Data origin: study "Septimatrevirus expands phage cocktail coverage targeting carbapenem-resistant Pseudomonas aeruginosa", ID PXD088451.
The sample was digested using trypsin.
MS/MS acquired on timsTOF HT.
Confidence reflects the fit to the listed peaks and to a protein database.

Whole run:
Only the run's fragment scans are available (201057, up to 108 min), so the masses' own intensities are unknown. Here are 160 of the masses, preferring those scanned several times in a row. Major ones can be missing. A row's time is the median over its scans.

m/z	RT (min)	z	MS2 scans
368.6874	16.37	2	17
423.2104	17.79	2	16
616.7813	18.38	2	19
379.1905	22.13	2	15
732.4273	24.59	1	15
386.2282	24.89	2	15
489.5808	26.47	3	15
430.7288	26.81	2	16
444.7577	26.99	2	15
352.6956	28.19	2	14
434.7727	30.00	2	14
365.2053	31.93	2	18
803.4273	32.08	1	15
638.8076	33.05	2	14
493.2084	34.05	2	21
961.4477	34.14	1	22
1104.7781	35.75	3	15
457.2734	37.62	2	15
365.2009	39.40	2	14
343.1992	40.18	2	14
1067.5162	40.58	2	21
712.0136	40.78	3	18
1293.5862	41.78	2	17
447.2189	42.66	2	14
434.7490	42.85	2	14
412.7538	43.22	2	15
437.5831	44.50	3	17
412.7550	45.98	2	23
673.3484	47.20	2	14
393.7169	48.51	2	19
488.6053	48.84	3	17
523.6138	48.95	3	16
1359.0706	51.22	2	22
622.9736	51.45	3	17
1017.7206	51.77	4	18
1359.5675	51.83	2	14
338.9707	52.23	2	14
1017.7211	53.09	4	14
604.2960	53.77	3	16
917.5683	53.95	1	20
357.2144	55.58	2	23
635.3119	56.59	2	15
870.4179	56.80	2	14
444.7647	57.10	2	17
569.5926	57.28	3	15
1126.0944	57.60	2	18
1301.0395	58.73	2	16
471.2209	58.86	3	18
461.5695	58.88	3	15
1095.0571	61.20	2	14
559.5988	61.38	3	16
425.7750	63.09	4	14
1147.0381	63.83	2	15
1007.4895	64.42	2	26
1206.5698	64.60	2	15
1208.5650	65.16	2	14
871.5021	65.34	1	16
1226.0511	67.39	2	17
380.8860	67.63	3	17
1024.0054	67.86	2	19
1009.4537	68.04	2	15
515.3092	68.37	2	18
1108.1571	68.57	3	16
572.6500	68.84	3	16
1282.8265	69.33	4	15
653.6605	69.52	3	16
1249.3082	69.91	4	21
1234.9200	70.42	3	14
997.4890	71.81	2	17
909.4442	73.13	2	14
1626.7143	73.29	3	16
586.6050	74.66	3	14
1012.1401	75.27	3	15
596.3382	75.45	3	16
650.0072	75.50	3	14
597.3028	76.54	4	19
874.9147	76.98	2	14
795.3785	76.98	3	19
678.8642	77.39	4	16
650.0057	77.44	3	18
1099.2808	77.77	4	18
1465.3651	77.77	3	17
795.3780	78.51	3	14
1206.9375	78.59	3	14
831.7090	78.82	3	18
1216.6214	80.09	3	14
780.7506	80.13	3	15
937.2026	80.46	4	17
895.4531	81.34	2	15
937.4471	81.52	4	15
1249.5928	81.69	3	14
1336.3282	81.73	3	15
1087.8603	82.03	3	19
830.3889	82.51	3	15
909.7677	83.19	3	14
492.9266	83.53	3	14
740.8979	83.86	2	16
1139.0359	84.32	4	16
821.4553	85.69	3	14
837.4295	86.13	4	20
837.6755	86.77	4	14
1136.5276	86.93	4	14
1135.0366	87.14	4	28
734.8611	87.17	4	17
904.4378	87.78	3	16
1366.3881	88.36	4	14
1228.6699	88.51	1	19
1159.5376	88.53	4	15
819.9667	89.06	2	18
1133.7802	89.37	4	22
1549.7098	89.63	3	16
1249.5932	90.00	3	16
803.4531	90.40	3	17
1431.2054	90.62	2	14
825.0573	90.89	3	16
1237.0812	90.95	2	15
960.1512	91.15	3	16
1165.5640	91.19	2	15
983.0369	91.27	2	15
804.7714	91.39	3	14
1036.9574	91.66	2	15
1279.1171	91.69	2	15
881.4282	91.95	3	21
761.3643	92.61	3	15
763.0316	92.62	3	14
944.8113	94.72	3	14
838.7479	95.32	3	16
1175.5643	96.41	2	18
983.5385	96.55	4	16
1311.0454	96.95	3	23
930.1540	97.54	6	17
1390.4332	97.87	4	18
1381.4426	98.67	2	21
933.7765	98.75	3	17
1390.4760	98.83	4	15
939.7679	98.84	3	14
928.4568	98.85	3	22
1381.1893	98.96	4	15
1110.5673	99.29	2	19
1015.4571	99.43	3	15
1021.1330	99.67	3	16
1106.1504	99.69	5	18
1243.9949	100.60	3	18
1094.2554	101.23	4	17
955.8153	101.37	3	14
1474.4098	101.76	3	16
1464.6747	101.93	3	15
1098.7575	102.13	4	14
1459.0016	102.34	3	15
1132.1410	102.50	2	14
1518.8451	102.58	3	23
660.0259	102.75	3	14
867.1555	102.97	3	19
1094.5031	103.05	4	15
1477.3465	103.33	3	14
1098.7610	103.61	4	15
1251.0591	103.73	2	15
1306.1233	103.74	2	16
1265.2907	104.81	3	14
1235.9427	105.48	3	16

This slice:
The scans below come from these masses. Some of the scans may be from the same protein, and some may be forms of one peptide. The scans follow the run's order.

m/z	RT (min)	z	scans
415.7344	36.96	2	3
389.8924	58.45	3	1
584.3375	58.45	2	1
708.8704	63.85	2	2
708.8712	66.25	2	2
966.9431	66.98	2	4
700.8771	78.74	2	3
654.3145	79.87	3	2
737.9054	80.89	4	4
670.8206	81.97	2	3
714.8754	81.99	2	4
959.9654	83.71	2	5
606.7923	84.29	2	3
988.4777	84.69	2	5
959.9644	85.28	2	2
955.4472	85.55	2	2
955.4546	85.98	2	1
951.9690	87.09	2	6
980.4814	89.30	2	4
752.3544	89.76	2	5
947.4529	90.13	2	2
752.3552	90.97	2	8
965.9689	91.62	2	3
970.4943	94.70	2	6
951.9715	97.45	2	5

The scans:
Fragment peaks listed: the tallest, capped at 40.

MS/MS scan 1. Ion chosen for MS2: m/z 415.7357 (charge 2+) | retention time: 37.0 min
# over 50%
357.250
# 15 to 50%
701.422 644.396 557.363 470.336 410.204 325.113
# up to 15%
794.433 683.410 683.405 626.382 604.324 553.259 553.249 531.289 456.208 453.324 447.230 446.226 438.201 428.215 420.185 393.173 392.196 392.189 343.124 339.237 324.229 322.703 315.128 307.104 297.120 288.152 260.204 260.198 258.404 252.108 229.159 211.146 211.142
Assignment: EGSSIPLK
How sure: very high, 99%
Peak labels: 260.198 = y2+ | 357.250 = y3+ | 470.336 = y4+ | 557.363 = y5+ | 644.396 = y6+ | 322.703 = y6++ | 701.422 = y7+ | 339.237 = y3-H2O+ | 626.382 = y6-H2O+ | 683.410 = y7-H2O+ | 343.124 = b4-H2O+ | 456.208 = b5-H2O+ | 553.259 = b6-H2O+ | 324.229 = int. IPL

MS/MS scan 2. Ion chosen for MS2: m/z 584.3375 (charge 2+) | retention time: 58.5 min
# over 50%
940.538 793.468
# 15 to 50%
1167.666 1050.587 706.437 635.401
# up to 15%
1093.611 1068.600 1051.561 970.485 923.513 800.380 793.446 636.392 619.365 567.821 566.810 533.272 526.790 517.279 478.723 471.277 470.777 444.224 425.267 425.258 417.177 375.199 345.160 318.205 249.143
Assignment: VQFSAPIHLR
How sure: very high, 99%
Peak labels: 425.258 = y3+ | 635.401 = y5+ | 318.205 = y5++ | 706.437 = y6+ | 793.468 = y7+ | 940.538 = y8+ | 470.777 = y8++ | 1068.600 = y9+ | 375.199 = b3+ | 533.272 = b5+ | 923.513 = y8-NH3+ | 1050.587 = y9-H2O+ | 1051.561 = y9-NH3+ | 444.224 = b4-H2O+ | 1167.666 = parent+

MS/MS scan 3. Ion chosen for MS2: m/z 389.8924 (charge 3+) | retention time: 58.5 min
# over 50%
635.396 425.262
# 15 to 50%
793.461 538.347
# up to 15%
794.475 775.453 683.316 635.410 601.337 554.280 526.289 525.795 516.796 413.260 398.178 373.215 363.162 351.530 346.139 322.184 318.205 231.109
Same neutral mass as scan 2, at another charge and at about the same time. Shared peaks include that scan's y3+, y5+, y5++ and y7+.
Assignment: VQFSAPIHLR
How sure: high, 90%
Peak labels: 425.262 = y3+ | 538.347 = y4+ | 635.396 = y5+ | 318.205 = y5++ | 793.461 = y7+ | 775.453 = y7-H2O+ | 525.795 = y9-H2O++ | 526.289 = y9-NH3++

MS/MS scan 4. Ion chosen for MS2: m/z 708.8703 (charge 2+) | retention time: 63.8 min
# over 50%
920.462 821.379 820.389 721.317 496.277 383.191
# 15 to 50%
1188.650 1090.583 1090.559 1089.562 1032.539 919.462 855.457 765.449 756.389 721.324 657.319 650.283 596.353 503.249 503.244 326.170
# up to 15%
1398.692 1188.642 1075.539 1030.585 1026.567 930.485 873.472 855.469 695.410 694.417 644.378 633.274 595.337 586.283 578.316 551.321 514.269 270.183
Assignment: DVIGLVVAM[Oxidation]PDGSK
How sure: high, 90%
Source protein: a variant or close relative of Tail fiber protein (A0A6M4B9N9, Pseudomonas phage Epa15)
Peak labels: 503.244 = y5+ | 650.283 = y6+ | 721.317 = y7+ | 820.389 = y8+ | 919.462 = y9+ | 1032.539 = y10+ | 1089.562 = y11+ | 586.283 = y6-CH4SO+ | 657.319 = y7-CH4SO+ | 756.389 = y8-CH4SO+ | 855.457 = y9-CH4SO+ | 270.183 = int. VIG

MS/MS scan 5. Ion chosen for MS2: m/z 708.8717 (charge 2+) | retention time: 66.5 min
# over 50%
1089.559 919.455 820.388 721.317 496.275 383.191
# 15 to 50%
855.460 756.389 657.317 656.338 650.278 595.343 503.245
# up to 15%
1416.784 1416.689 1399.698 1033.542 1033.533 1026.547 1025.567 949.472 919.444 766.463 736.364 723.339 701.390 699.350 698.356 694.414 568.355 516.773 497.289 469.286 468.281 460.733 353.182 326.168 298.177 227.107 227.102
The same precursor as scan 4, but 3 min later. Shared peaks include scan 4's y5+, y6+, y7+, y8+, y9+ and y11+.
Assignment: DVIGLVVAM[Oxidation]PDGSK
How sure: very high, 99%
Source protein: a variant or close relative of Tail fiber protein (A0A6M4B9N9, Pseudomonas phage Epa15)
Peak labels: 503.245 = y5+ | 650.278 = y6+ | 721.317 = y7+ | 820.388 = y8+ | 919.455 = y9+ | 516.773 = y10++ | 1089.559 = y11+ | 657.317 = y7-CH4SO+ | 756.389 = y8-CH4SO+ | 855.460 = y9-CH4SO+ | 1025.567 = y11-CH4SO+

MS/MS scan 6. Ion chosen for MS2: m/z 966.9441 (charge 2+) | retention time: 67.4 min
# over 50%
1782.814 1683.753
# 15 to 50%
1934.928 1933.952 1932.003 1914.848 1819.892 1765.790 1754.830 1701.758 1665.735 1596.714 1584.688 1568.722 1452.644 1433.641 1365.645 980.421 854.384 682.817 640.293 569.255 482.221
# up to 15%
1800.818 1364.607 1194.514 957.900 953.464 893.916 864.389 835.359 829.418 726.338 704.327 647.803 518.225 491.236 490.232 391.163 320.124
Assignment: KTDYDELDVDVASYSVN
How sure: very high, 99%
Peak labels: 482.221 = y4+ | 569.255 = y5+ | 640.293 = y6+ | 854.384 = y8+ | 953.464 = y9+ | 980.421 = b8+ | 1194.514 = b10+ | 1364.607 = b12+ | 682.817 = b12++ | 726.338 = b13++ | 1701.758 = b15+ | 1800.818 = b16+ | 490.232 = b4-H2O+ | 1433.641 = b13-H2O+ | 1596.714 = b14-H2O+ | 1683.753 = b15-H2O+ | 1782.814 = b16-H2O+

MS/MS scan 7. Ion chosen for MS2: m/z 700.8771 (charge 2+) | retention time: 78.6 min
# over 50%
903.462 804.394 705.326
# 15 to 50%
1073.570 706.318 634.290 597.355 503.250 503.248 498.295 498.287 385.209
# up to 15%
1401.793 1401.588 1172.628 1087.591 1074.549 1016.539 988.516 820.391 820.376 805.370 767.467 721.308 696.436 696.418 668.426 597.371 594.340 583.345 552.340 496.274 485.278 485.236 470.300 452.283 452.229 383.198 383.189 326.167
Against scan 4, this peptide measures about 15.99 Da lighter. The peaks in common include that scan's y5+. Moved by the same mass: scan 4's y6+ to 634.290, y7+ to 705.326, y8+ to 804.394, y9+ to 903.462, y10+ to 1016.539.
Assignment: DVIGLVVAMPDGSK
How sure: very high, 99%
Source protein: a variant or close relative of Tail fiber protein (A0A6M4B9N9, Pseudomonas phage Epa15)
Peak labels: 503.248 = y5+ | 634.290 = y6+ | 705.326 = y7+ | 804.394 = y8+ | 903.462 = y9+ | 452.229 = y9++ | 1016.539 = y10+ | 1073.570 = y11+ | 385.209 = b4+ | 498.295 = b5+ | 597.355 = b6+ | 696.436 = b7+ | 767.467 = b8+ | 485.236 = y5-H2O+ | 470.300 = a5+

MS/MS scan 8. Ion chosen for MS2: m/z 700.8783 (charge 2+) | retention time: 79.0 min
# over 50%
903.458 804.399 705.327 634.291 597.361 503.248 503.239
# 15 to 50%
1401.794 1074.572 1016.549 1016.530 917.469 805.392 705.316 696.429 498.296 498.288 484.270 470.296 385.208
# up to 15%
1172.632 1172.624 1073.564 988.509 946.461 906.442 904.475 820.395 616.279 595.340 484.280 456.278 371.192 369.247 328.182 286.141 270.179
Same precursor as scan 7 and at about the same time. The peaks in common include scan 7's b7+, y5+, y6+, y7+, y8+, y9+, y10+ and y11+.
Assignment: DVIGLVVAMPDGSK
How sure: very high, 99%
Source protein: a variant or close relative of Tail fiber protein (A0A6M4B9N9, Pseudomonas phage Epa15)
Peak labels: 503.248 = y5+ | 634.291 = y6+ | 705.327 = y7+ | 804.399 = y8+ | 903.458 = y9+ | 1016.549 = y10+ | 1073.564 = y11+ | 328.182 = b3+ | 385.208 = b4+ | 498.296 = b5+ | 597.361 = b6+ | 696.429 = b7+ | 616.279 = y6-H2O+ | 470.296 = a5+

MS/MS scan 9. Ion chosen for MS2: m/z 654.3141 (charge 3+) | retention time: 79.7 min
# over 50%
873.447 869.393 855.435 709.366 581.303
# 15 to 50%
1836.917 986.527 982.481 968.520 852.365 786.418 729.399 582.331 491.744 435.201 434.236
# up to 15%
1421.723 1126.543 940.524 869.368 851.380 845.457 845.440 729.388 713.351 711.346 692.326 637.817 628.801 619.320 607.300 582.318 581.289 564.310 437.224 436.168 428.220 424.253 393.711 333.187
Assignment: [Acetyl]-M[Oxidation]INISAFGSIC[Carbamidomethyl]QFTASR
How sure: high, 90%
Source protein: Tail fiber protein (A0A6M4B9N9, Pseudomonas phage Epa15)
Peak labels: 333.187 = y3+ | 434.236 = y4+ | 581.303 = y5+ | 709.366 = y6+ | 869.393 = y7+ | 435.201 = y7++ | 982.481 = y8+ | 491.744 = y8++ | 1126.543 = y10+ | 692.326 = y6-NH3+ | 851.380 = y7-H2O+ | 852.365 = y7-NH3+ | 628.801 = y11-NH3++ | 436.168 = int. C[Carbamidomethyl]QF

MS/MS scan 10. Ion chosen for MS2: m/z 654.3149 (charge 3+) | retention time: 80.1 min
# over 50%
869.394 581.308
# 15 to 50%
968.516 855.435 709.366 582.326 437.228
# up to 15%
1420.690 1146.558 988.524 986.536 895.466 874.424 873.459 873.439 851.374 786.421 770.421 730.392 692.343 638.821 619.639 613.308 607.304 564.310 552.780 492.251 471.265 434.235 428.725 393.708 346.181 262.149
The same precursor as scan 9 and at about the same time. Recurring here: that scan's y4+, y5+, y6+ and y7+.
Assignment: [Acetyl]-M[Oxidation]INISAFGSIC[Carbamidomethyl]QFTASR
How sure: high, 90%
Source protein: Tail fiber protein (A0A6M4B9N9, Pseudomonas phage Epa15)
Peak labels: 262.149 = y2+ | 434.235 = y4+ | 581.308 = y5+ | 709.366 = y6+ | 869.394 = y7+ | 692.343 = y6-NH3+ | 346.181 = y6-H2O++ | 851.374 = y7-H2O+ | 874.424 = b8-H2O+

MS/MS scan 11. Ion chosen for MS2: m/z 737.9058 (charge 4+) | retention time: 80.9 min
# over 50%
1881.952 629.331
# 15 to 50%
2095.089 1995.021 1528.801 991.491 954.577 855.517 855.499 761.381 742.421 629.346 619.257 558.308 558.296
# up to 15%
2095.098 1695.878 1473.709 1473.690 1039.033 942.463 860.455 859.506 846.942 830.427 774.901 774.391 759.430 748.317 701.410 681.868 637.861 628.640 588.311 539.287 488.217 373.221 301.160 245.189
Assignment: ADPALDKDSHIVVVSYNGIVLIAGQTPR
How sure: high, 90%
Peak labels: 373.221 = y3+ | 558.296 = y5+ | 629.331 = y6+ | 742.421 = y7+ | 855.499 = y8+ | 954.577 = y9+ | 774.391 = b15++ | 1881.952 = b18+ | 1995.021 = b19+ | 846.942 = b16-H2O++ | 1039.033 = b20-NH3++

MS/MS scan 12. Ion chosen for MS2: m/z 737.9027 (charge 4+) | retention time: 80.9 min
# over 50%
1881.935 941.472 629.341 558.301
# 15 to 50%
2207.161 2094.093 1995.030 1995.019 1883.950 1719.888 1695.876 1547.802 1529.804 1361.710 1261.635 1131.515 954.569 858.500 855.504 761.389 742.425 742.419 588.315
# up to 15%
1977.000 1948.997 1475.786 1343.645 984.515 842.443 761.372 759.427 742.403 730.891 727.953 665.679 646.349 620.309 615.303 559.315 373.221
Same precursor as scan 11 and at about the same time. Shared peaks include that scan's b18+, b19+, y3+, y5+, y6+, y7+, y8+ and y9+.
Assignment: ADPALDKDSHIVVVSYNGIVLIAGQTPR
How sure: high, 90%
Peak labels: 373.221 = y3+ | 558.301 = y5+ | 629.341 = y6+ | 742.419 = y7+ | 855.504 = y8+ | 954.569 = y9+ | 1361.710 = b13+ | 730.891 = b14++ | 1547.802 = b15+ | 1881.935 = b18+ | 941.472 = b18++ | 1995.019 = b19+ | 665.679 = b19+++ | 2094.093 = b20+ | 2207.161 = b21+ | 1529.804 = b15-H2O+ | 1977.000 = b19-H2O+

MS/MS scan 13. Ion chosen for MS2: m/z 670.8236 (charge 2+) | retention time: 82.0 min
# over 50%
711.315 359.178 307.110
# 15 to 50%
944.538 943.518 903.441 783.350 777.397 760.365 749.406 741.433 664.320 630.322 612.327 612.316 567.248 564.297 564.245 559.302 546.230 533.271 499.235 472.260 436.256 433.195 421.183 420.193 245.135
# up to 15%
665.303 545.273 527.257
Assignment: MINISAFGSIC[Carbamidomethyl]Q
How sure: very high, 99%
Source protein: Tail fiber protein (A0A6M4B9N9, Pseudomonas phage Epa15)
Peak labels: 307.110 = y2+ | 420.193 = y3+ | 564.245 = y5+ | 711.315 = y6+ | 245.135 = b2+ | 359.178 = b3+ | 472.260 = b4+ | 559.302 = b5+ | 630.322 = b6+ | 777.397 = b7+ | 546.230 = y5-H2O+ | 612.316 = b6-H2O+ | 760.365 = b7-NH3+ | 903.441 = b9-H2O+ | 749.406 = a7+

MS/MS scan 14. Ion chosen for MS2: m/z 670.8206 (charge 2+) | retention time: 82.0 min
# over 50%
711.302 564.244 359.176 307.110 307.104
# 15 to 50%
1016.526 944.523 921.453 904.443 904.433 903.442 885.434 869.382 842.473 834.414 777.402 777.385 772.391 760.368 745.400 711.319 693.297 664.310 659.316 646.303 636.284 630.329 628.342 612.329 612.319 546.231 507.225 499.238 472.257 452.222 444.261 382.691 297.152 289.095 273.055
Same precursor as scan 13 and at about the same time. Recurring here: that scan's b3+, b4+, b6+, b7+, y2+, y5+ and y6+.
Assignment: MINISAFGSIC[Carbamidomethyl]Q
How sure: very high, 99%
Source protein: Tail fiber protein (A0A6M4B9N9, Pseudomonas phage Epa15)
Peak labels: 307.110 = y2+ | 507.225 = y4+ | 564.244 = y5+ | 711.319 = y6+ | 869.382 = y8+ | 359.176 = b3+ | 472.257 = b4+ | 630.329 = b6+ | 777.402 = b7+ | 834.414 = b8+ | 921.453 = b9+ | 289.095 = y2-H2O+ | 546.231 = y5-H2O+ | 693.297 = y6-H2O+ | 612.319 = b6-H2O+ | 760.368 = b7-NH3+ | 903.442 = b9-H2O+ | 904.433 = b9-NH3+ | 1016.526 = b10-H2O+

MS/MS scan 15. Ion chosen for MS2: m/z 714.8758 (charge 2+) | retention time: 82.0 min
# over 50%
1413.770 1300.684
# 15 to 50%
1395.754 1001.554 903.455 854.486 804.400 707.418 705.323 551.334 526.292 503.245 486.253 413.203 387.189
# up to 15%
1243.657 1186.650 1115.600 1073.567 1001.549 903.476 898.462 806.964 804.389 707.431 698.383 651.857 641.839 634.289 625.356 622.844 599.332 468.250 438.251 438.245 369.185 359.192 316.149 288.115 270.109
Relative to scan 8, this peptide measures about 28.00 Da heavier. The peaks in common include that scan's y5+, y6+, y7+, y8+, y9+ and y11+. Shifted by that mass: scan 8's b4+ to 413.203, b5+ to 526.292, b6+ to 625.356.
Assignment: [Formyl]-DVIGLVVAMPDGSK
How sure: high, 90%
Source protein: a variant or close relative of Tail fiber protein (A0A6M4B9N9, Pseudomonas phage Epa15)
Peak labels: 503.245 = y5+ | 634.289 = y6+ | 705.323 = y7+ | 804.389 = y8+ | 903.455 = y9+ | 1073.567 = y11+ | 1186.650 = y12+ | 413.203 = b4+ | 526.292 = b5+ | 625.356 = b6+ | 270.109 = int. PDG

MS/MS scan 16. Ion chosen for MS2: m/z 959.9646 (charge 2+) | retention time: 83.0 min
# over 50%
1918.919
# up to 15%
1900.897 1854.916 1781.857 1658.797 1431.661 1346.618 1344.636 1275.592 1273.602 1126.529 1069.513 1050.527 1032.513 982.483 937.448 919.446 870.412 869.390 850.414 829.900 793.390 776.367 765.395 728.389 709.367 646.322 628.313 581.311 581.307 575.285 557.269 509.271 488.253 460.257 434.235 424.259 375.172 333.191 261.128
Relative to scan 9, this peptide measures about 42.01 Da lighter. The peaks in common include that scan's y3+, y4+, y5+, y6+, y7+, y8+ and y10+.
Assignment: M[Oxidation]INISAFGSIC[Carbamidomethyl]QFTASR
How sure: very high, 99%
Source protein: Tail fiber protein (A0A6M4B9N9, Pseudomonas phage Epa15)
Peak labels: 333.191 = y3+ | 434.235 = y4+ | 581.307 = y5+ | 709.367 = y6+ | 869.390 = y7+ | 982.483 = y8+ | 1069.513 = y9+ | 1126.529 = y10+ | 1273.602 = y11+ | 1344.636 = y12+ | 1431.661 = y13+ | 1658.797 = y15+ | 829.900 = y15++ | 261.128 = b2+ | 375.172 = b3+ | 488.253 = b4+ | 575.285 = b5+ | 646.322 = b6+ | 793.390 = b7+ | 850.414 = b8+ | 937.448 = b9+ | 1050.527 = b10+ | 424.259 = b4-CH4SO+ | 557.269 = b5-H2O+ | 628.313 = b6-H2O+ | 776.367 = b7-NH3+ | 919.446 = b9-H2O+ | 1032.513 = b10-H2O+ | 460.257 = a4+ | 765.395 = a7+ | 1918.919 = parent+

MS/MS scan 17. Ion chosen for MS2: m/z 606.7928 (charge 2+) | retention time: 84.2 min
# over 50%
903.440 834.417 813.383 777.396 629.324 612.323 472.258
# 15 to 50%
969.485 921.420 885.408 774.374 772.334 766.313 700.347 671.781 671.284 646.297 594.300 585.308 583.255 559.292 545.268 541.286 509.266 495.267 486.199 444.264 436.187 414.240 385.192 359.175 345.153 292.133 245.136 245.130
Compared with scan 14, the neutral mass is about 128.06 Da lighter. The peaks in common include scan 14's b3+, b4+, b7+ and b8+. Moved by the same mass: scan 14's y5+ to 436.187 (y4+ here), y6+ to 583.255 (y5+ here).
Assignment: MINISAFGSIC[Carbamidomethyl]
How sure: very high, 99%
Source protein: Tail fiber protein (A0A6M4B9N9, Pseudomonas phage Epa15)
Peak labels: 292.133 = y2+ | 436.187 = y4+ | 583.255 = y5+ | 245.130 = b2+ | 359.175 = b3+ | 472.258 = b4+ | 559.292 = b5+ | 777.396 = b7+ | 834.417 = b8+ | 541.286 = b5-H2O+ | 612.323 = b6-H2O+ | 903.440 = b9-H2O+ | 444.264 = a4+

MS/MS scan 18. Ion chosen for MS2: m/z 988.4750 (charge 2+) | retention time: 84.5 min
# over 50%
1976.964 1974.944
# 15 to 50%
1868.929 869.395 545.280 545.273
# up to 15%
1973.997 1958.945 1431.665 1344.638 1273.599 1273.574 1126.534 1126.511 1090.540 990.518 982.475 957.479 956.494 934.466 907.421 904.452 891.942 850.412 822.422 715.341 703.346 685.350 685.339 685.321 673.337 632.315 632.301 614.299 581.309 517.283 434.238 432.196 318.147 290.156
Compared with scan 16, this peptide measures about 57.02 Da heavier. The peaks in common include that scan's y4+, y5+, y7+, y8+, y10+, y11+, y12+ and y13+. Moved by the same mass: scan 16's b2+ to 318.147, b3+ to 432.196, b4+ to 545.273, b5+ to 632.301, b6+ to 703.346.
Assignment: [Carbamidomethyl]-M[Oxidation]INISAFGSIC[Carbamidomethyl]QFTASR
How sure: moderate, 75%
Alternatives: none of these [very low, 25%]
Source protein: Tail fiber protein (A0A6M4B9N9, Pseudomonas phage Epa15), if the peptide is right
Peak labels: 434.238 = y4+ | 581.309 = y5+ | 869.395 = y7+ | 982.475 = y8+ | 1126.534 = y10+ | 1273.599 = y11+ | 1344.638 = y12+ | 1431.665 = y13+ | 318.147 = b2+ | 432.196 = b3+ | 545.273 = b4+ | 632.301 = b5+ | 703.346 = b6+ | 850.412 = b7+ | 907.421 = b8+ | 614.299 = b5-H2O+ | 685.339 = b6-H2O+ | 1090.540 = b10-NH3+ | 290.156 = a2+ | 517.283 = a4+ | 822.422 = a7+

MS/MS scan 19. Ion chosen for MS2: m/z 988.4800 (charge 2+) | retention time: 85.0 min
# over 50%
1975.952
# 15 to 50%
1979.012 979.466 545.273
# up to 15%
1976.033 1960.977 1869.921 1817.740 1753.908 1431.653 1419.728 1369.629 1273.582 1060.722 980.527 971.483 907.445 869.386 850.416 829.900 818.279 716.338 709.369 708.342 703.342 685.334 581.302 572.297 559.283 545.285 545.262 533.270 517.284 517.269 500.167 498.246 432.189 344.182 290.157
Relative to scan 16, this peptide measures about 57.03 Da heavier. Shared peaks include scan 16's y5+, y6+, y7+, y11+, y13+ and y15++. Moved by the same mass: that scan's b4+ to 545.273, b6+ to 703.342, b7+ to 850.416, b8+ to 907.445.
Assignment: [Carbamidomethyl]-M[Oxidation]INISAFGSIC[Carbamidomethyl]QFTASR
How sure: moderate, 75%
Alternatives: none of these [very low, 25%]
Source protein: Tail fiber protein (A0A6M4B9N9, Pseudomonas phage Epa15), if the peptide is right
Peak labels: 581.302 = y5+ | 709.369 = y6+ | 869.386 = y7+ | 1273.582 = y11+ | 1431.653 = y13+ | 716.338 = y13++ | 829.900 = y15++ | 432.189 = b3+ | 545.273 = b4+ | 703.342 = b6+ | 850.416 = b7+ | 907.445 = b8+ | 685.334 = b6-H2O+ | 290.157 = a2+ | 979.466 = parent-H2O++

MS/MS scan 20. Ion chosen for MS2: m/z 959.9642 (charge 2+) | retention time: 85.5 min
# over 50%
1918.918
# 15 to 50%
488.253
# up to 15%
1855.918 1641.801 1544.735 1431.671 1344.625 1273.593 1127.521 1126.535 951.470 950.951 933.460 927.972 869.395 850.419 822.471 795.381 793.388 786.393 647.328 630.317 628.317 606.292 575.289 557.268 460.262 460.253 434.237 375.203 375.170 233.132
Same precursor as scan 16, but 2 min later. Recurring here: that scan's b7+, b8+, y4+, y7+, y10+, y11+, y12+ and y13+.
Assignment: M[Oxidation]INISAFGSIC[Carbamidomethyl]QFTASR
How sure: very high, 99%
Source protein: Tail fiber protein (A0A6M4B9N9, Pseudomonas phage Epa15)
Peak labels: 434.237 = y4+ | 869.395 = y7+ | 1126.535 = y10+ | 1273.593 = y11+ | 1344.625 = y12+ | 1431.671 = y13+ | 1544.735 = y14+ | 375.170 = b3+ | 488.253 = b4+ | 575.289 = b5+ | 793.388 = b7+ | 850.419 = b8+ | 1641.801 = y15-NH3+ | 557.268 = b5-H2O+ | 628.317 = b6-H2O+ | 233.132 = a2+ | 460.262 = a4+ | 950.951 = parent-H2O++ | 1918.918 = parent+

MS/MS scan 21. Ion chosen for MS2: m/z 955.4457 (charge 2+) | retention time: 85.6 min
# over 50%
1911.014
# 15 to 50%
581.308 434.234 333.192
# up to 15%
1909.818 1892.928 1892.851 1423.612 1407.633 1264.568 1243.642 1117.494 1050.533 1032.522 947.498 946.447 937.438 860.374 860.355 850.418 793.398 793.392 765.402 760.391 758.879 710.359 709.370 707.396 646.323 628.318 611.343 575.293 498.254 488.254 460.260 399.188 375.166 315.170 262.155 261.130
Relative to scan 20, the neutral mass is about 9.04 Da lighter. The peaks in common include scan 20's b3+, b4+, b5+, b7+, b8+ and y4+. Shifted by that mass: that scan's y7+ to 860.355, y10+ to 1117.494, y11+ to 1264.568.
Assignment: M[Oxidation]INISAFGSIC[Trioxidation]QFTASR
How sure: high, 90%
Source protein: Tail fiber protein (A0A6M4B9N9, Pseudomonas phage Epa15)
Peak labels: 262.155 = y2+ | 333.192 = y3+ | 434.234 = y4+ | 581.308 = y5+ | 709.370 = y6+ | 860.355 = y7+ | 1117.494 = y10+ | 1264.568 = y11+ | 261.130 = b2+ | 375.166 = b3+ | 488.254 = b4+ | 575.293 = b5+ | 646.323 = b6+ | 793.392 = b7+ | 850.418 = b8+ | 937.438 = b9+ | 1050.533 = b10+ | 628.318 = b6-H2O+ | 1032.522 = b10-H2O+ | 460.260 = a4+ | 765.402 = a7+ | 946.447 = parent-H2O++ | 315.170 = int. NIS

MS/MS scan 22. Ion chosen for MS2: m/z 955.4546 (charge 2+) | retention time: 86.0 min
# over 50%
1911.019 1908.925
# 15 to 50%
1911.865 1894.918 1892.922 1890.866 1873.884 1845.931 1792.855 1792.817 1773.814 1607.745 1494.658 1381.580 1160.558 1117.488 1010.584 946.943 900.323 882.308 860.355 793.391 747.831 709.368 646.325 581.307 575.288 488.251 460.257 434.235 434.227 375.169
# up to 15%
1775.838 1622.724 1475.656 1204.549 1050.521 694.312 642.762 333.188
Same precursor as scan 21 and at about the same time. The peaks in common include that scan's b7+, b10+, y3+, y4+, y5+, y6+, y7+ and y10+.
Assignment: M[Oxidation]INISAFGSIC[Trioxidation]QFTASR
How sure: high, 90%
Source protein: Tail fiber protein (A0A6M4B9N9, Pseudomonas phage Epa15)
Peak labels: 333.188 = y3+ | 434.235 = y4+ | 581.307 = y5+ | 709.368 = y6+ | 860.355 = y7+ | 1117.488 = y10+ | 375.169 = b3+ | 488.251 = b4+ | 575.288 = b5+ | 646.325 = b6+ | 793.391 = b7+ | 1050.521 = b10+ | 460.257 = a4+ | 946.943 = parent-NH3++

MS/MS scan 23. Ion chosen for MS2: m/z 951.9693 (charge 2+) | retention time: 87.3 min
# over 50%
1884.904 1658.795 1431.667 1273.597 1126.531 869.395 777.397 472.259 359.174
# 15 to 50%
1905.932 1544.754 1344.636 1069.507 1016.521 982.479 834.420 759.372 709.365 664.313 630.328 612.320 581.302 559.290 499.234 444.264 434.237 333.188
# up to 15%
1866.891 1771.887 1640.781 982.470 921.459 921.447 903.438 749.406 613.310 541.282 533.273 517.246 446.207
Relative to scan 20, this peptide measures about 15.99 Da lighter. Shared peaks include scan 20's y4+, y7+, y10+, y11+, y12+, y13+ and y14+. Shifted by that mass: scan 20's b3+ to 359.174, b4+ to 472.259, b5+ to 559.290, b7+ to 777.397, b8+ to 834.420.
Assignment: MINISAFGSIC[Carbamidomethyl]QFTASR
How sure: very high, 99%
Source protein: Tail fiber protein (A0A6M4B9N9, Pseudomonas phage Epa15)
Peak labels: 333.188 = y3+ | 434.237 = y4+ | 581.302 = y5+ | 709.365 = y6+ | 869.395 = y7+ | 982.479 = y8+ | 1069.507 = y9+ | 1126.531 = y10+ | 1273.597 = y11+ | 1344.636 = y12+ | 1431.667 = y13+ | 1544.754 = y14+ | 1658.795 = y15+ | 1771.887 = y16+ | 359.174 = b3+ | 472.259 = b4+ | 559.290 = b5+ | 630.328 = b6+ | 777.397 = b7+ | 834.420 = b8+ | 921.447 = b9+ | 664.313 = y12-NH3++ | 1640.781 = y15-H2O+ | 541.282 = b5-H2O+ | 612.320 = b6-H2O+ | 903.438 = b9-H2O+ | 1016.521 = b10-H2O+ | 444.264 = a4+ | 749.406 = a7+

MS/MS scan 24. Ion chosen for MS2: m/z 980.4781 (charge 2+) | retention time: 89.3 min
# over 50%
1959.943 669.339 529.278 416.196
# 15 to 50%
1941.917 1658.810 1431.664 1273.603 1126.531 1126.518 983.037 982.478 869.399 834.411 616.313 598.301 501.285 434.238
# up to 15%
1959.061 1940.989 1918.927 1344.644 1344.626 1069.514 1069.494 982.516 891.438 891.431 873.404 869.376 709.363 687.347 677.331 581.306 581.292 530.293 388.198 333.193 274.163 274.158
Relative to scan 23, the neutral mass is about 57.02 Da heavier. Shared peaks include scan 23's y7+, y8+, y9+, y10+, y11+, y12+, y13+ and y15+. Shifted by that mass: scan 23's b3+ to 416.196, b4+ to 529.278, b5+ to 616.313, b6+ to 687.347, b7+ to 834.411.
Assignment: [Carbamidomethyl]-MINISAFGSIC[Carbamidomethyl]QFTASR
How sure: moderate, 75%
Alternatives: none of these [very low, 25%]
Source protein: Tail fiber protein (A0A6M4B9N9, Pseudomonas phage Epa15), if the peptide is right
Peak labels: 333.193 = y3+ | 434.238 = y4+ | 581.306 = y5+ | 709.363 = y6+ | 869.399 = y7+ | 982.478 = y8+ | 1069.514 = y9+ | 1126.531 = y10+ | 1273.603 = y11+ | 1344.644 = y12+ | 1431.664 = y13+ | 1658.810 = y15+ | 416.196 = b3+ | 529.278 = b4+ | 616.313 = b5+ | 687.347 = b6+ | 834.411 = b7+ | 891.438 = b8+ | 598.301 = b5-H2O+ | 669.339 = b6-H2O+ | 274.158 = a2+ | 388.198 = a3+ | 501.285 = a4+ | 1959.943 = parent+

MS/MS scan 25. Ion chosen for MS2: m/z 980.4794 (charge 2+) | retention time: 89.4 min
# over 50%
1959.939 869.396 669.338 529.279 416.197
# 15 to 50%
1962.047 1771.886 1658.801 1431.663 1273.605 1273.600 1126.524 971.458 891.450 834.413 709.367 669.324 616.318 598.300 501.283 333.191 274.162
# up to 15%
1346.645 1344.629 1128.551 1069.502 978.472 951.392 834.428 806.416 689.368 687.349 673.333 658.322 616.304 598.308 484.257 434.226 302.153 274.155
Compared with scan 23, this peptide measures about 57.02 Da heavier. The peaks in common include that scan's y7+, y9+, y10+, y11+, y12+, y13+, y15+ and y16+. Shifted by that mass: that scan's b3+ to 416.197, b4+ to 529.279, b5+ to 616.318, b6+ to 687.349, b7+ to 834.413.
Assignment: [Carbamidomethyl]-MINISAFGSIC[Carbamidomethyl]QFTASR
How sure: high, 85%
Alternatives: none of these [very low, 15%]
Source protein: Tail fiber protein (A0A6M4B9N9, Pseudomonas phage Epa15)
Peak labels: 333.191 = y3+ | 709.367 = y6+ | 869.396 = y7+ | 1069.502 = y9+ | 1126.524 = y10+ | 1273.600 = y11+ | 1344.629 = y12+ | 1431.663 = y13+ | 1658.801 = y15+ | 1771.886 = y16+ | 302.153 = b2+ | 416.197 = b3+ | 529.279 = b4+ | 616.318 = b5+ | 687.349 = b6+ | 834.413 = b7+ | 891.450 = b8+ | 978.472 = b9+ | 598.300 = b5-H2O+ | 669.338 = b6-H2O+ | 274.162 = a2+ | 501.283 = a4+ | 971.458 = parent-H2O++ | 1959.939 = parent+

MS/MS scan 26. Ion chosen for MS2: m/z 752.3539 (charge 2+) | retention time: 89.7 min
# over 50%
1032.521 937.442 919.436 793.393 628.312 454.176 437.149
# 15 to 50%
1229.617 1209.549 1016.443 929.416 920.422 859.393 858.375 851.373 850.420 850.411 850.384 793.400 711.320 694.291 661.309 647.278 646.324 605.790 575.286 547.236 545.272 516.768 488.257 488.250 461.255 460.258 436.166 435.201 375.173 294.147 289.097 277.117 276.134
Relative to scan 20, the neutral mass is about 415.22 Da lighter. Shared peaks include that scan's b3+, b4+, b5+, b7+ and b8+. Shifted by that mass: scan 20's y7+ to 454.176 (y3+ here), y10+ to 711.320 (y6+ here), y11+ to 858.375 (y7+ here), y12+ to 929.416 (y8+ here), y13+ to 1016.443 (y9+ here).
Assignment: M[Oxidation]INISAFGSIC[Carbamidomethyl]QF
How sure: very high, 99%
Source protein: Tail fiber protein (A0A6M4B9N9, Pseudomonas phage Epa15)
Peak labels: 294.147 = y2+ | 454.176 = y3+ | 711.320 = y6+ | 858.375 = y7+ | 929.416 = y8+ | 1016.443 = y9+ | 375.173 = b3+ | 488.257 = b4+ | 575.286 = b5+ | 646.324 = b6+ | 793.393 = b7+ | 850.411 = b8+ | 937.442 = b9+ | 276.134 = y2-H2O+ | 277.117 = y2-NH3+ | 436.166 = y3-H2O+ | 437.149 = y3-NH3+ | 694.291 = y6-NH3+ | 628.312 = b6-H2O+ | 919.436 = b9-H2O+ | 920.422 = b9-NH3+ | 1032.521 = b10-H2O+ | 460.258 = a4+ | 289.097 = int. C[Carbamidomethyl]Q

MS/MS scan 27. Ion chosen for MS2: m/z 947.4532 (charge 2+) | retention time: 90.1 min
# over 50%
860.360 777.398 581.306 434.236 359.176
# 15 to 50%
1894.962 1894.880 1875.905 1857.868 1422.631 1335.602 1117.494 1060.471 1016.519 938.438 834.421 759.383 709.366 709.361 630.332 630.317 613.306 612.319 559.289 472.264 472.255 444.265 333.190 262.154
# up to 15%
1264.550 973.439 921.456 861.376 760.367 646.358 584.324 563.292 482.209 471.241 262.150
Against scan 23, this peptide measures about 9.03 Da lighter. Recurring here: scan 23's b6+, b7+, b8+, b9+, y3+, y4+, y5+ and y6+. Shifted by that mass: that scan's y7+ to 860.360, y8+ to 973.439, y9+ to 1060.471, y10+ to 1117.494, y11+ to 1264.550.
Assignment: MINISAFGSIC[Trioxidation]QFTASR
How sure: high, 90%
Source protein: Tail fiber protein (A0A6M4B9N9, Pseudomonas phage Epa15)
Peak labels: 262.150 = y2+ | 333.190 = y3+ | 434.236 = y4+ | 581.306 = y5+ | 709.361 = y6+ | 860.360 = y7+ | 973.439 = y8+ | 1060.471 = y9+ | 1117.494 = y10+ | 1264.550 = y11+ | 1335.602 = y12+ | 1422.631 = y13+ | 359.176 = b3+ | 472.255 = b4+ | 559.289 = b5+ | 630.332 = b6+ | 777.398 = b7+ | 834.421 = b8+ | 921.456 = b9+ | 563.292 = y5-H2O+ | 612.319 = b6-H2O+ | 613.306 = b6-NH3+ | 759.383 = b7-H2O+ | 760.367 = b7-NH3+ | 1016.519 = b10-H2O+ | 444.265 = a4+ | 938.438 = parent-H2O++

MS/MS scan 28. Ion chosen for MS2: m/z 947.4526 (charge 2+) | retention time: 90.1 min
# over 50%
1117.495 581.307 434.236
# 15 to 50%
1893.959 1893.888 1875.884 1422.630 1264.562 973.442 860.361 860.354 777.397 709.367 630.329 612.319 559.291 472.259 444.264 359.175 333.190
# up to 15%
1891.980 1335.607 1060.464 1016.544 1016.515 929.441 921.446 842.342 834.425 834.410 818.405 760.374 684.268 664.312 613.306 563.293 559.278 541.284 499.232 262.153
Same precursor as scan 27 and at about the same time. The peaks in common include that scan's y6+, y7+, y8+, y9+, y10+, y11+, y12+ and y13+.
Assignment: MINISAFGSIC[Trioxidation]QFTASR
How sure: high, 90%
Source protein: Tail fiber protein (A0A6M4B9N9, Pseudomonas phage Epa15)
Peak labels: 262.153 = y2+ | 333.190 = y3+ | 434.236 = y4+ | 581.307 = y5+ | 709.367 = y6+ | 860.354 = y7+ | 973.442 = y8+ | 1060.464 = y9+ | 1117.495 = y10+ | 1264.562 = y11+ | 1335.607 = y12+ | 1422.630 = y13+ | 359.175 = b3+ | 472.259 = b4+ | 559.291 = b5+ | 630.329 = b6+ | 777.397 = b7+ | 834.425 = b8+ | 921.446 = b9+ | 563.293 = y5-H2O+ | 842.342 = y7-H2O+ | 541.284 = b5-H2O+ | 612.319 = b6-H2O+ | 613.306 = b6-NH3+ | 760.374 = b7-NH3+ | 1016.515 = b10-H2O+ | 444.264 = a4+ | 1893.888 = parent+

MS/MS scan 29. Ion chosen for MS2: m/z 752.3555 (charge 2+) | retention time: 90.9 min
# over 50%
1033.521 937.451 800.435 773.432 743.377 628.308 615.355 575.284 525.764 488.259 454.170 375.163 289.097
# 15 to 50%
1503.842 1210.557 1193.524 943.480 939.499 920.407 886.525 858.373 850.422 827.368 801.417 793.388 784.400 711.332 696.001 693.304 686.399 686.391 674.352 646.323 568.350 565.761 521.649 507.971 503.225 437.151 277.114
The same precursor as scan 26. Recurring here: scan 26's b4+, b5+, b6+, b7+, b8+, b9+, y3+ and y7+.
Assignment: M[Oxidation]INISAFGSIC[Carbamidomethyl]QF
How sure: very high, 99%
Source protein: Tail fiber protein (A0A6M4B9N9, Pseudomonas phage Epa15)
Peak labels: 454.170 = y3+ | 858.373 = y7+ | 375.163 = b3+ | 488.259 = b4+ | 575.284 = b5+ | 646.323 = b6+ | 793.388 = b7+ | 850.422 = b8+ | 937.451 = b9+ | 1210.557 = b11+ | 277.114 = y2-NH3+ | 437.151 = y3-NH3+ | 693.304 = y6-H2O+ | 628.308 = b6-H2O+ | 920.407 = b9-NH3+ | 1033.521 = b10-NH3+ | 1193.524 = b11-NH3+ | 289.097 = int. C[Carbamidomethyl]Q

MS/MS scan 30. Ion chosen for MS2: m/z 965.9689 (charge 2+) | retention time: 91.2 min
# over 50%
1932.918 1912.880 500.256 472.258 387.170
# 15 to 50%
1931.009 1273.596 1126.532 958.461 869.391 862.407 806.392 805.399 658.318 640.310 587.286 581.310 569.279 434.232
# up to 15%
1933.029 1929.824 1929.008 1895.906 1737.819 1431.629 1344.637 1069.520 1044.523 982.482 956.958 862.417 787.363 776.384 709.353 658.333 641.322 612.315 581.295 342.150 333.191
Relative to scan 23, the neutral mass is about 28.00 Da heavier. Shared peaks include scan 23's y5+, y6+, y7+, y8+, y9+, y10+, y11+ and y12+. Shifted by that mass: scan 23's b3+ to 387.170, b4+ to 500.256, b5+ to 587.286, b6+ to 658.318, b7+ to 805.399.
Assignment: [Formyl]-MINISAFGSIC[Carbamidomethyl]QFTASR
How sure: high, 90%
Source protein: Tail fiber protein (A0A6M4B9N9, Pseudomonas phage Epa15)
Peak labels: 333.191 = y3+ | 434.232 = y4+ | 581.310 = y5+ | 709.353 = y6+ | 869.391 = y7+ | 982.482 = y8+ | 1069.520 = y9+ | 1126.532 = y10+ | 1273.596 = y11+ | 1344.637 = y12+ | 387.170 = b3+ | 500.256 = b4+ | 587.286 = b5+ | 658.318 = b6+ | 805.399 = b7+ | 862.417 = b8+ | 569.279 = b5-H2O+ | 640.310 = b6-H2O+ | 1044.523 = b10-H2O+ | 472.258 = a4+ | 956.958 = parent-H2O++

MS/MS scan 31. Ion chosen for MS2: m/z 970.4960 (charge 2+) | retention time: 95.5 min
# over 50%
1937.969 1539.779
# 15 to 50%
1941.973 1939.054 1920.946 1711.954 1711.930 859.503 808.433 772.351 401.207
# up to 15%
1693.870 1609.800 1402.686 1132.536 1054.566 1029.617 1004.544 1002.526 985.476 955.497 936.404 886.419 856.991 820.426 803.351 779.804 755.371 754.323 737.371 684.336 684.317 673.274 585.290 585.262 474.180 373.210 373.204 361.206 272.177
Assignment: none found

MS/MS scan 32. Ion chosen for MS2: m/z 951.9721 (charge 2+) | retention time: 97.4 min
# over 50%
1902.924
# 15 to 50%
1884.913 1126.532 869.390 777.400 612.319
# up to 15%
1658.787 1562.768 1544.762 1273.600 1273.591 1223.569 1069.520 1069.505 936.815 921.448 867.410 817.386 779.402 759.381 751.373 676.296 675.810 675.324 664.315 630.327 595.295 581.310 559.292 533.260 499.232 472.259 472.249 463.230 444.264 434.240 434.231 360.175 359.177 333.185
Same precursor as scan 23, but 10 min later. Recurring here: that scan's y4+, y5+, y7+, y9+, y10+, y11+, y14+ and y15+.
Assignment: MINISAFGSIC[Carbamidomethyl]QFTASR
How sure: very high, 99%
Source protein: Tail fiber protein (A0A6M4B9N9, Pseudomonas phage Epa15)
Peak labels: 333.185 = y3+ | 434.231 = y4+ | 581.310 = y5+ | 869.390 = y7+ | 1069.505 = y9+ | 1126.532 = y10+ | 1273.600 = y11+ | 1544.762 = y14+ | 1658.787 = y15+ | 359.177 = b3+ | 472.259 = b4+ | 559.292 = b5+ | 630.327 = b6+ | 777.400 = b7+ | 921.448 = b9+ | 664.315 = y12-NH3++ | 612.319 = b6-H2O+ | 759.381 = b7-H2O+ | 817.386 = b8-NH3+ | 444.264 = a4+ | 1902.924 = parent+

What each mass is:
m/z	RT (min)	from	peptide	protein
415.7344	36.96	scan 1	EGSSIPLK	-
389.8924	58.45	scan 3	VQFSAPIHLR	-
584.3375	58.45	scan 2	VQFSAPIHLR	-
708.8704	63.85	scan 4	DVIGLVVAM[Oxidation]PDGSK	a variant or close relative of Tail fiber protein (A0A6M4B9N9)
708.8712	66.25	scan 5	DVIGLVVAM[Oxidation]PDGSK	a variant or close relative of Tail fiber protein (A0A6M4B9N9)
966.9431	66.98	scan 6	KTDYDELDVDVASYSVN	-
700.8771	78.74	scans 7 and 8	DVIGLVVAMPDGSK	a variant or close relative of Tail fiber protein (A0A6M4B9N9)
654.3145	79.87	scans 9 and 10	[Acetyl]-M[Oxidation]INISAFGSIC[Carbamidomethyl]QFTASR	Tail fiber protein (A0A6M4B9N9)
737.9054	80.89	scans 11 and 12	ADPALDKDSHIVVVSYNGIVLIAGQTPR	-
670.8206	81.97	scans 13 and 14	MINISAFGSIC[Carbamidomethyl]Q	Tail fiber protein (A0A6M4B9N9)
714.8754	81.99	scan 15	[Formyl]-DVIGLVVAMPDGSK	a variant or close relative of Tail fiber protein (A0A6M4B9N9)
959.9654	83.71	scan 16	M[Oxidation]INISAFGSIC[Carbamidomethyl]QFTASR	Tail fiber protein (A0A6M4B9N9)
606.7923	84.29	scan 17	MINISAFGSIC[Carbamidomethyl]	Tail fiber protein (A0A6M4B9N9)
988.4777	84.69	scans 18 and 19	[Carbamidomethyl]-M[Oxidation]INISAFGSIC[Carbamidomethyl]QFTASR (uncertain)	Tail fiber protein (A0A6M4B9N9), if the peptide is right
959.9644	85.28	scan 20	M[Oxidation]INISAFGSIC[Carbamidomethyl]QFTASR	Tail fiber protein (A0A6M4B9N9)
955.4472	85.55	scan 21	M[Oxidation]INISAFGSIC[Trioxidation]QFTASR	Tail fiber protein (A0A6M4B9N9)
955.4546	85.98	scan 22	M[Oxidation]INISAFGSIC[Trioxidation]QFTASR	Tail fiber protein (A0A6M4B9N9)
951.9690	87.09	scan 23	MINISAFGSIC[Carbamidomethyl]QFTASR	Tail fiber protein (A0A6M4B9N9)
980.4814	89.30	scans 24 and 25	[Carbamidomethyl]-MINISAFGSIC[Carbamidomethyl]QFTASR	Tail fiber protein (A0A6M4B9N9)
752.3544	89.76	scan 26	M[Oxidation]INISAFGSIC[Carbamidomethyl]QF	Tail fiber protein (A0A6M4B9N9)
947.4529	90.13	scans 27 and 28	MINISAFGSIC[Trioxidation]QFTASR	Tail fiber protein (A0A6M4B9N9)
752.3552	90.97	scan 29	M[Oxidation]INISAFGSIC[Carbamidomethyl]QF	Tail fiber protein (A0A6M4B9N9)
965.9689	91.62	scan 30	[Formyl]-MINISAFGSIC[Carbamidomethyl]QFTASR	Tail fiber protein (A0A6M4B9N9)
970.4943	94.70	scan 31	unassigned	-
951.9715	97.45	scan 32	MINISAFGSIC[Carbamidomethyl]QFTASR	Tail fiber protein (A0A6M4B9N9)

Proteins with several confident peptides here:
- Scans 4, 5, 7, 8, 9, 10, 13, 14, 15, 16, 17, 20, 21, 22, 23, 25, 26, 27, 28, 29, 30 and 32: 5 peptides of Tail fiber protein (A0A6M4B9N9, Pseudomonas phage Epa15) or of its close relatives. Scans 18, 19 and 24 may belong here too.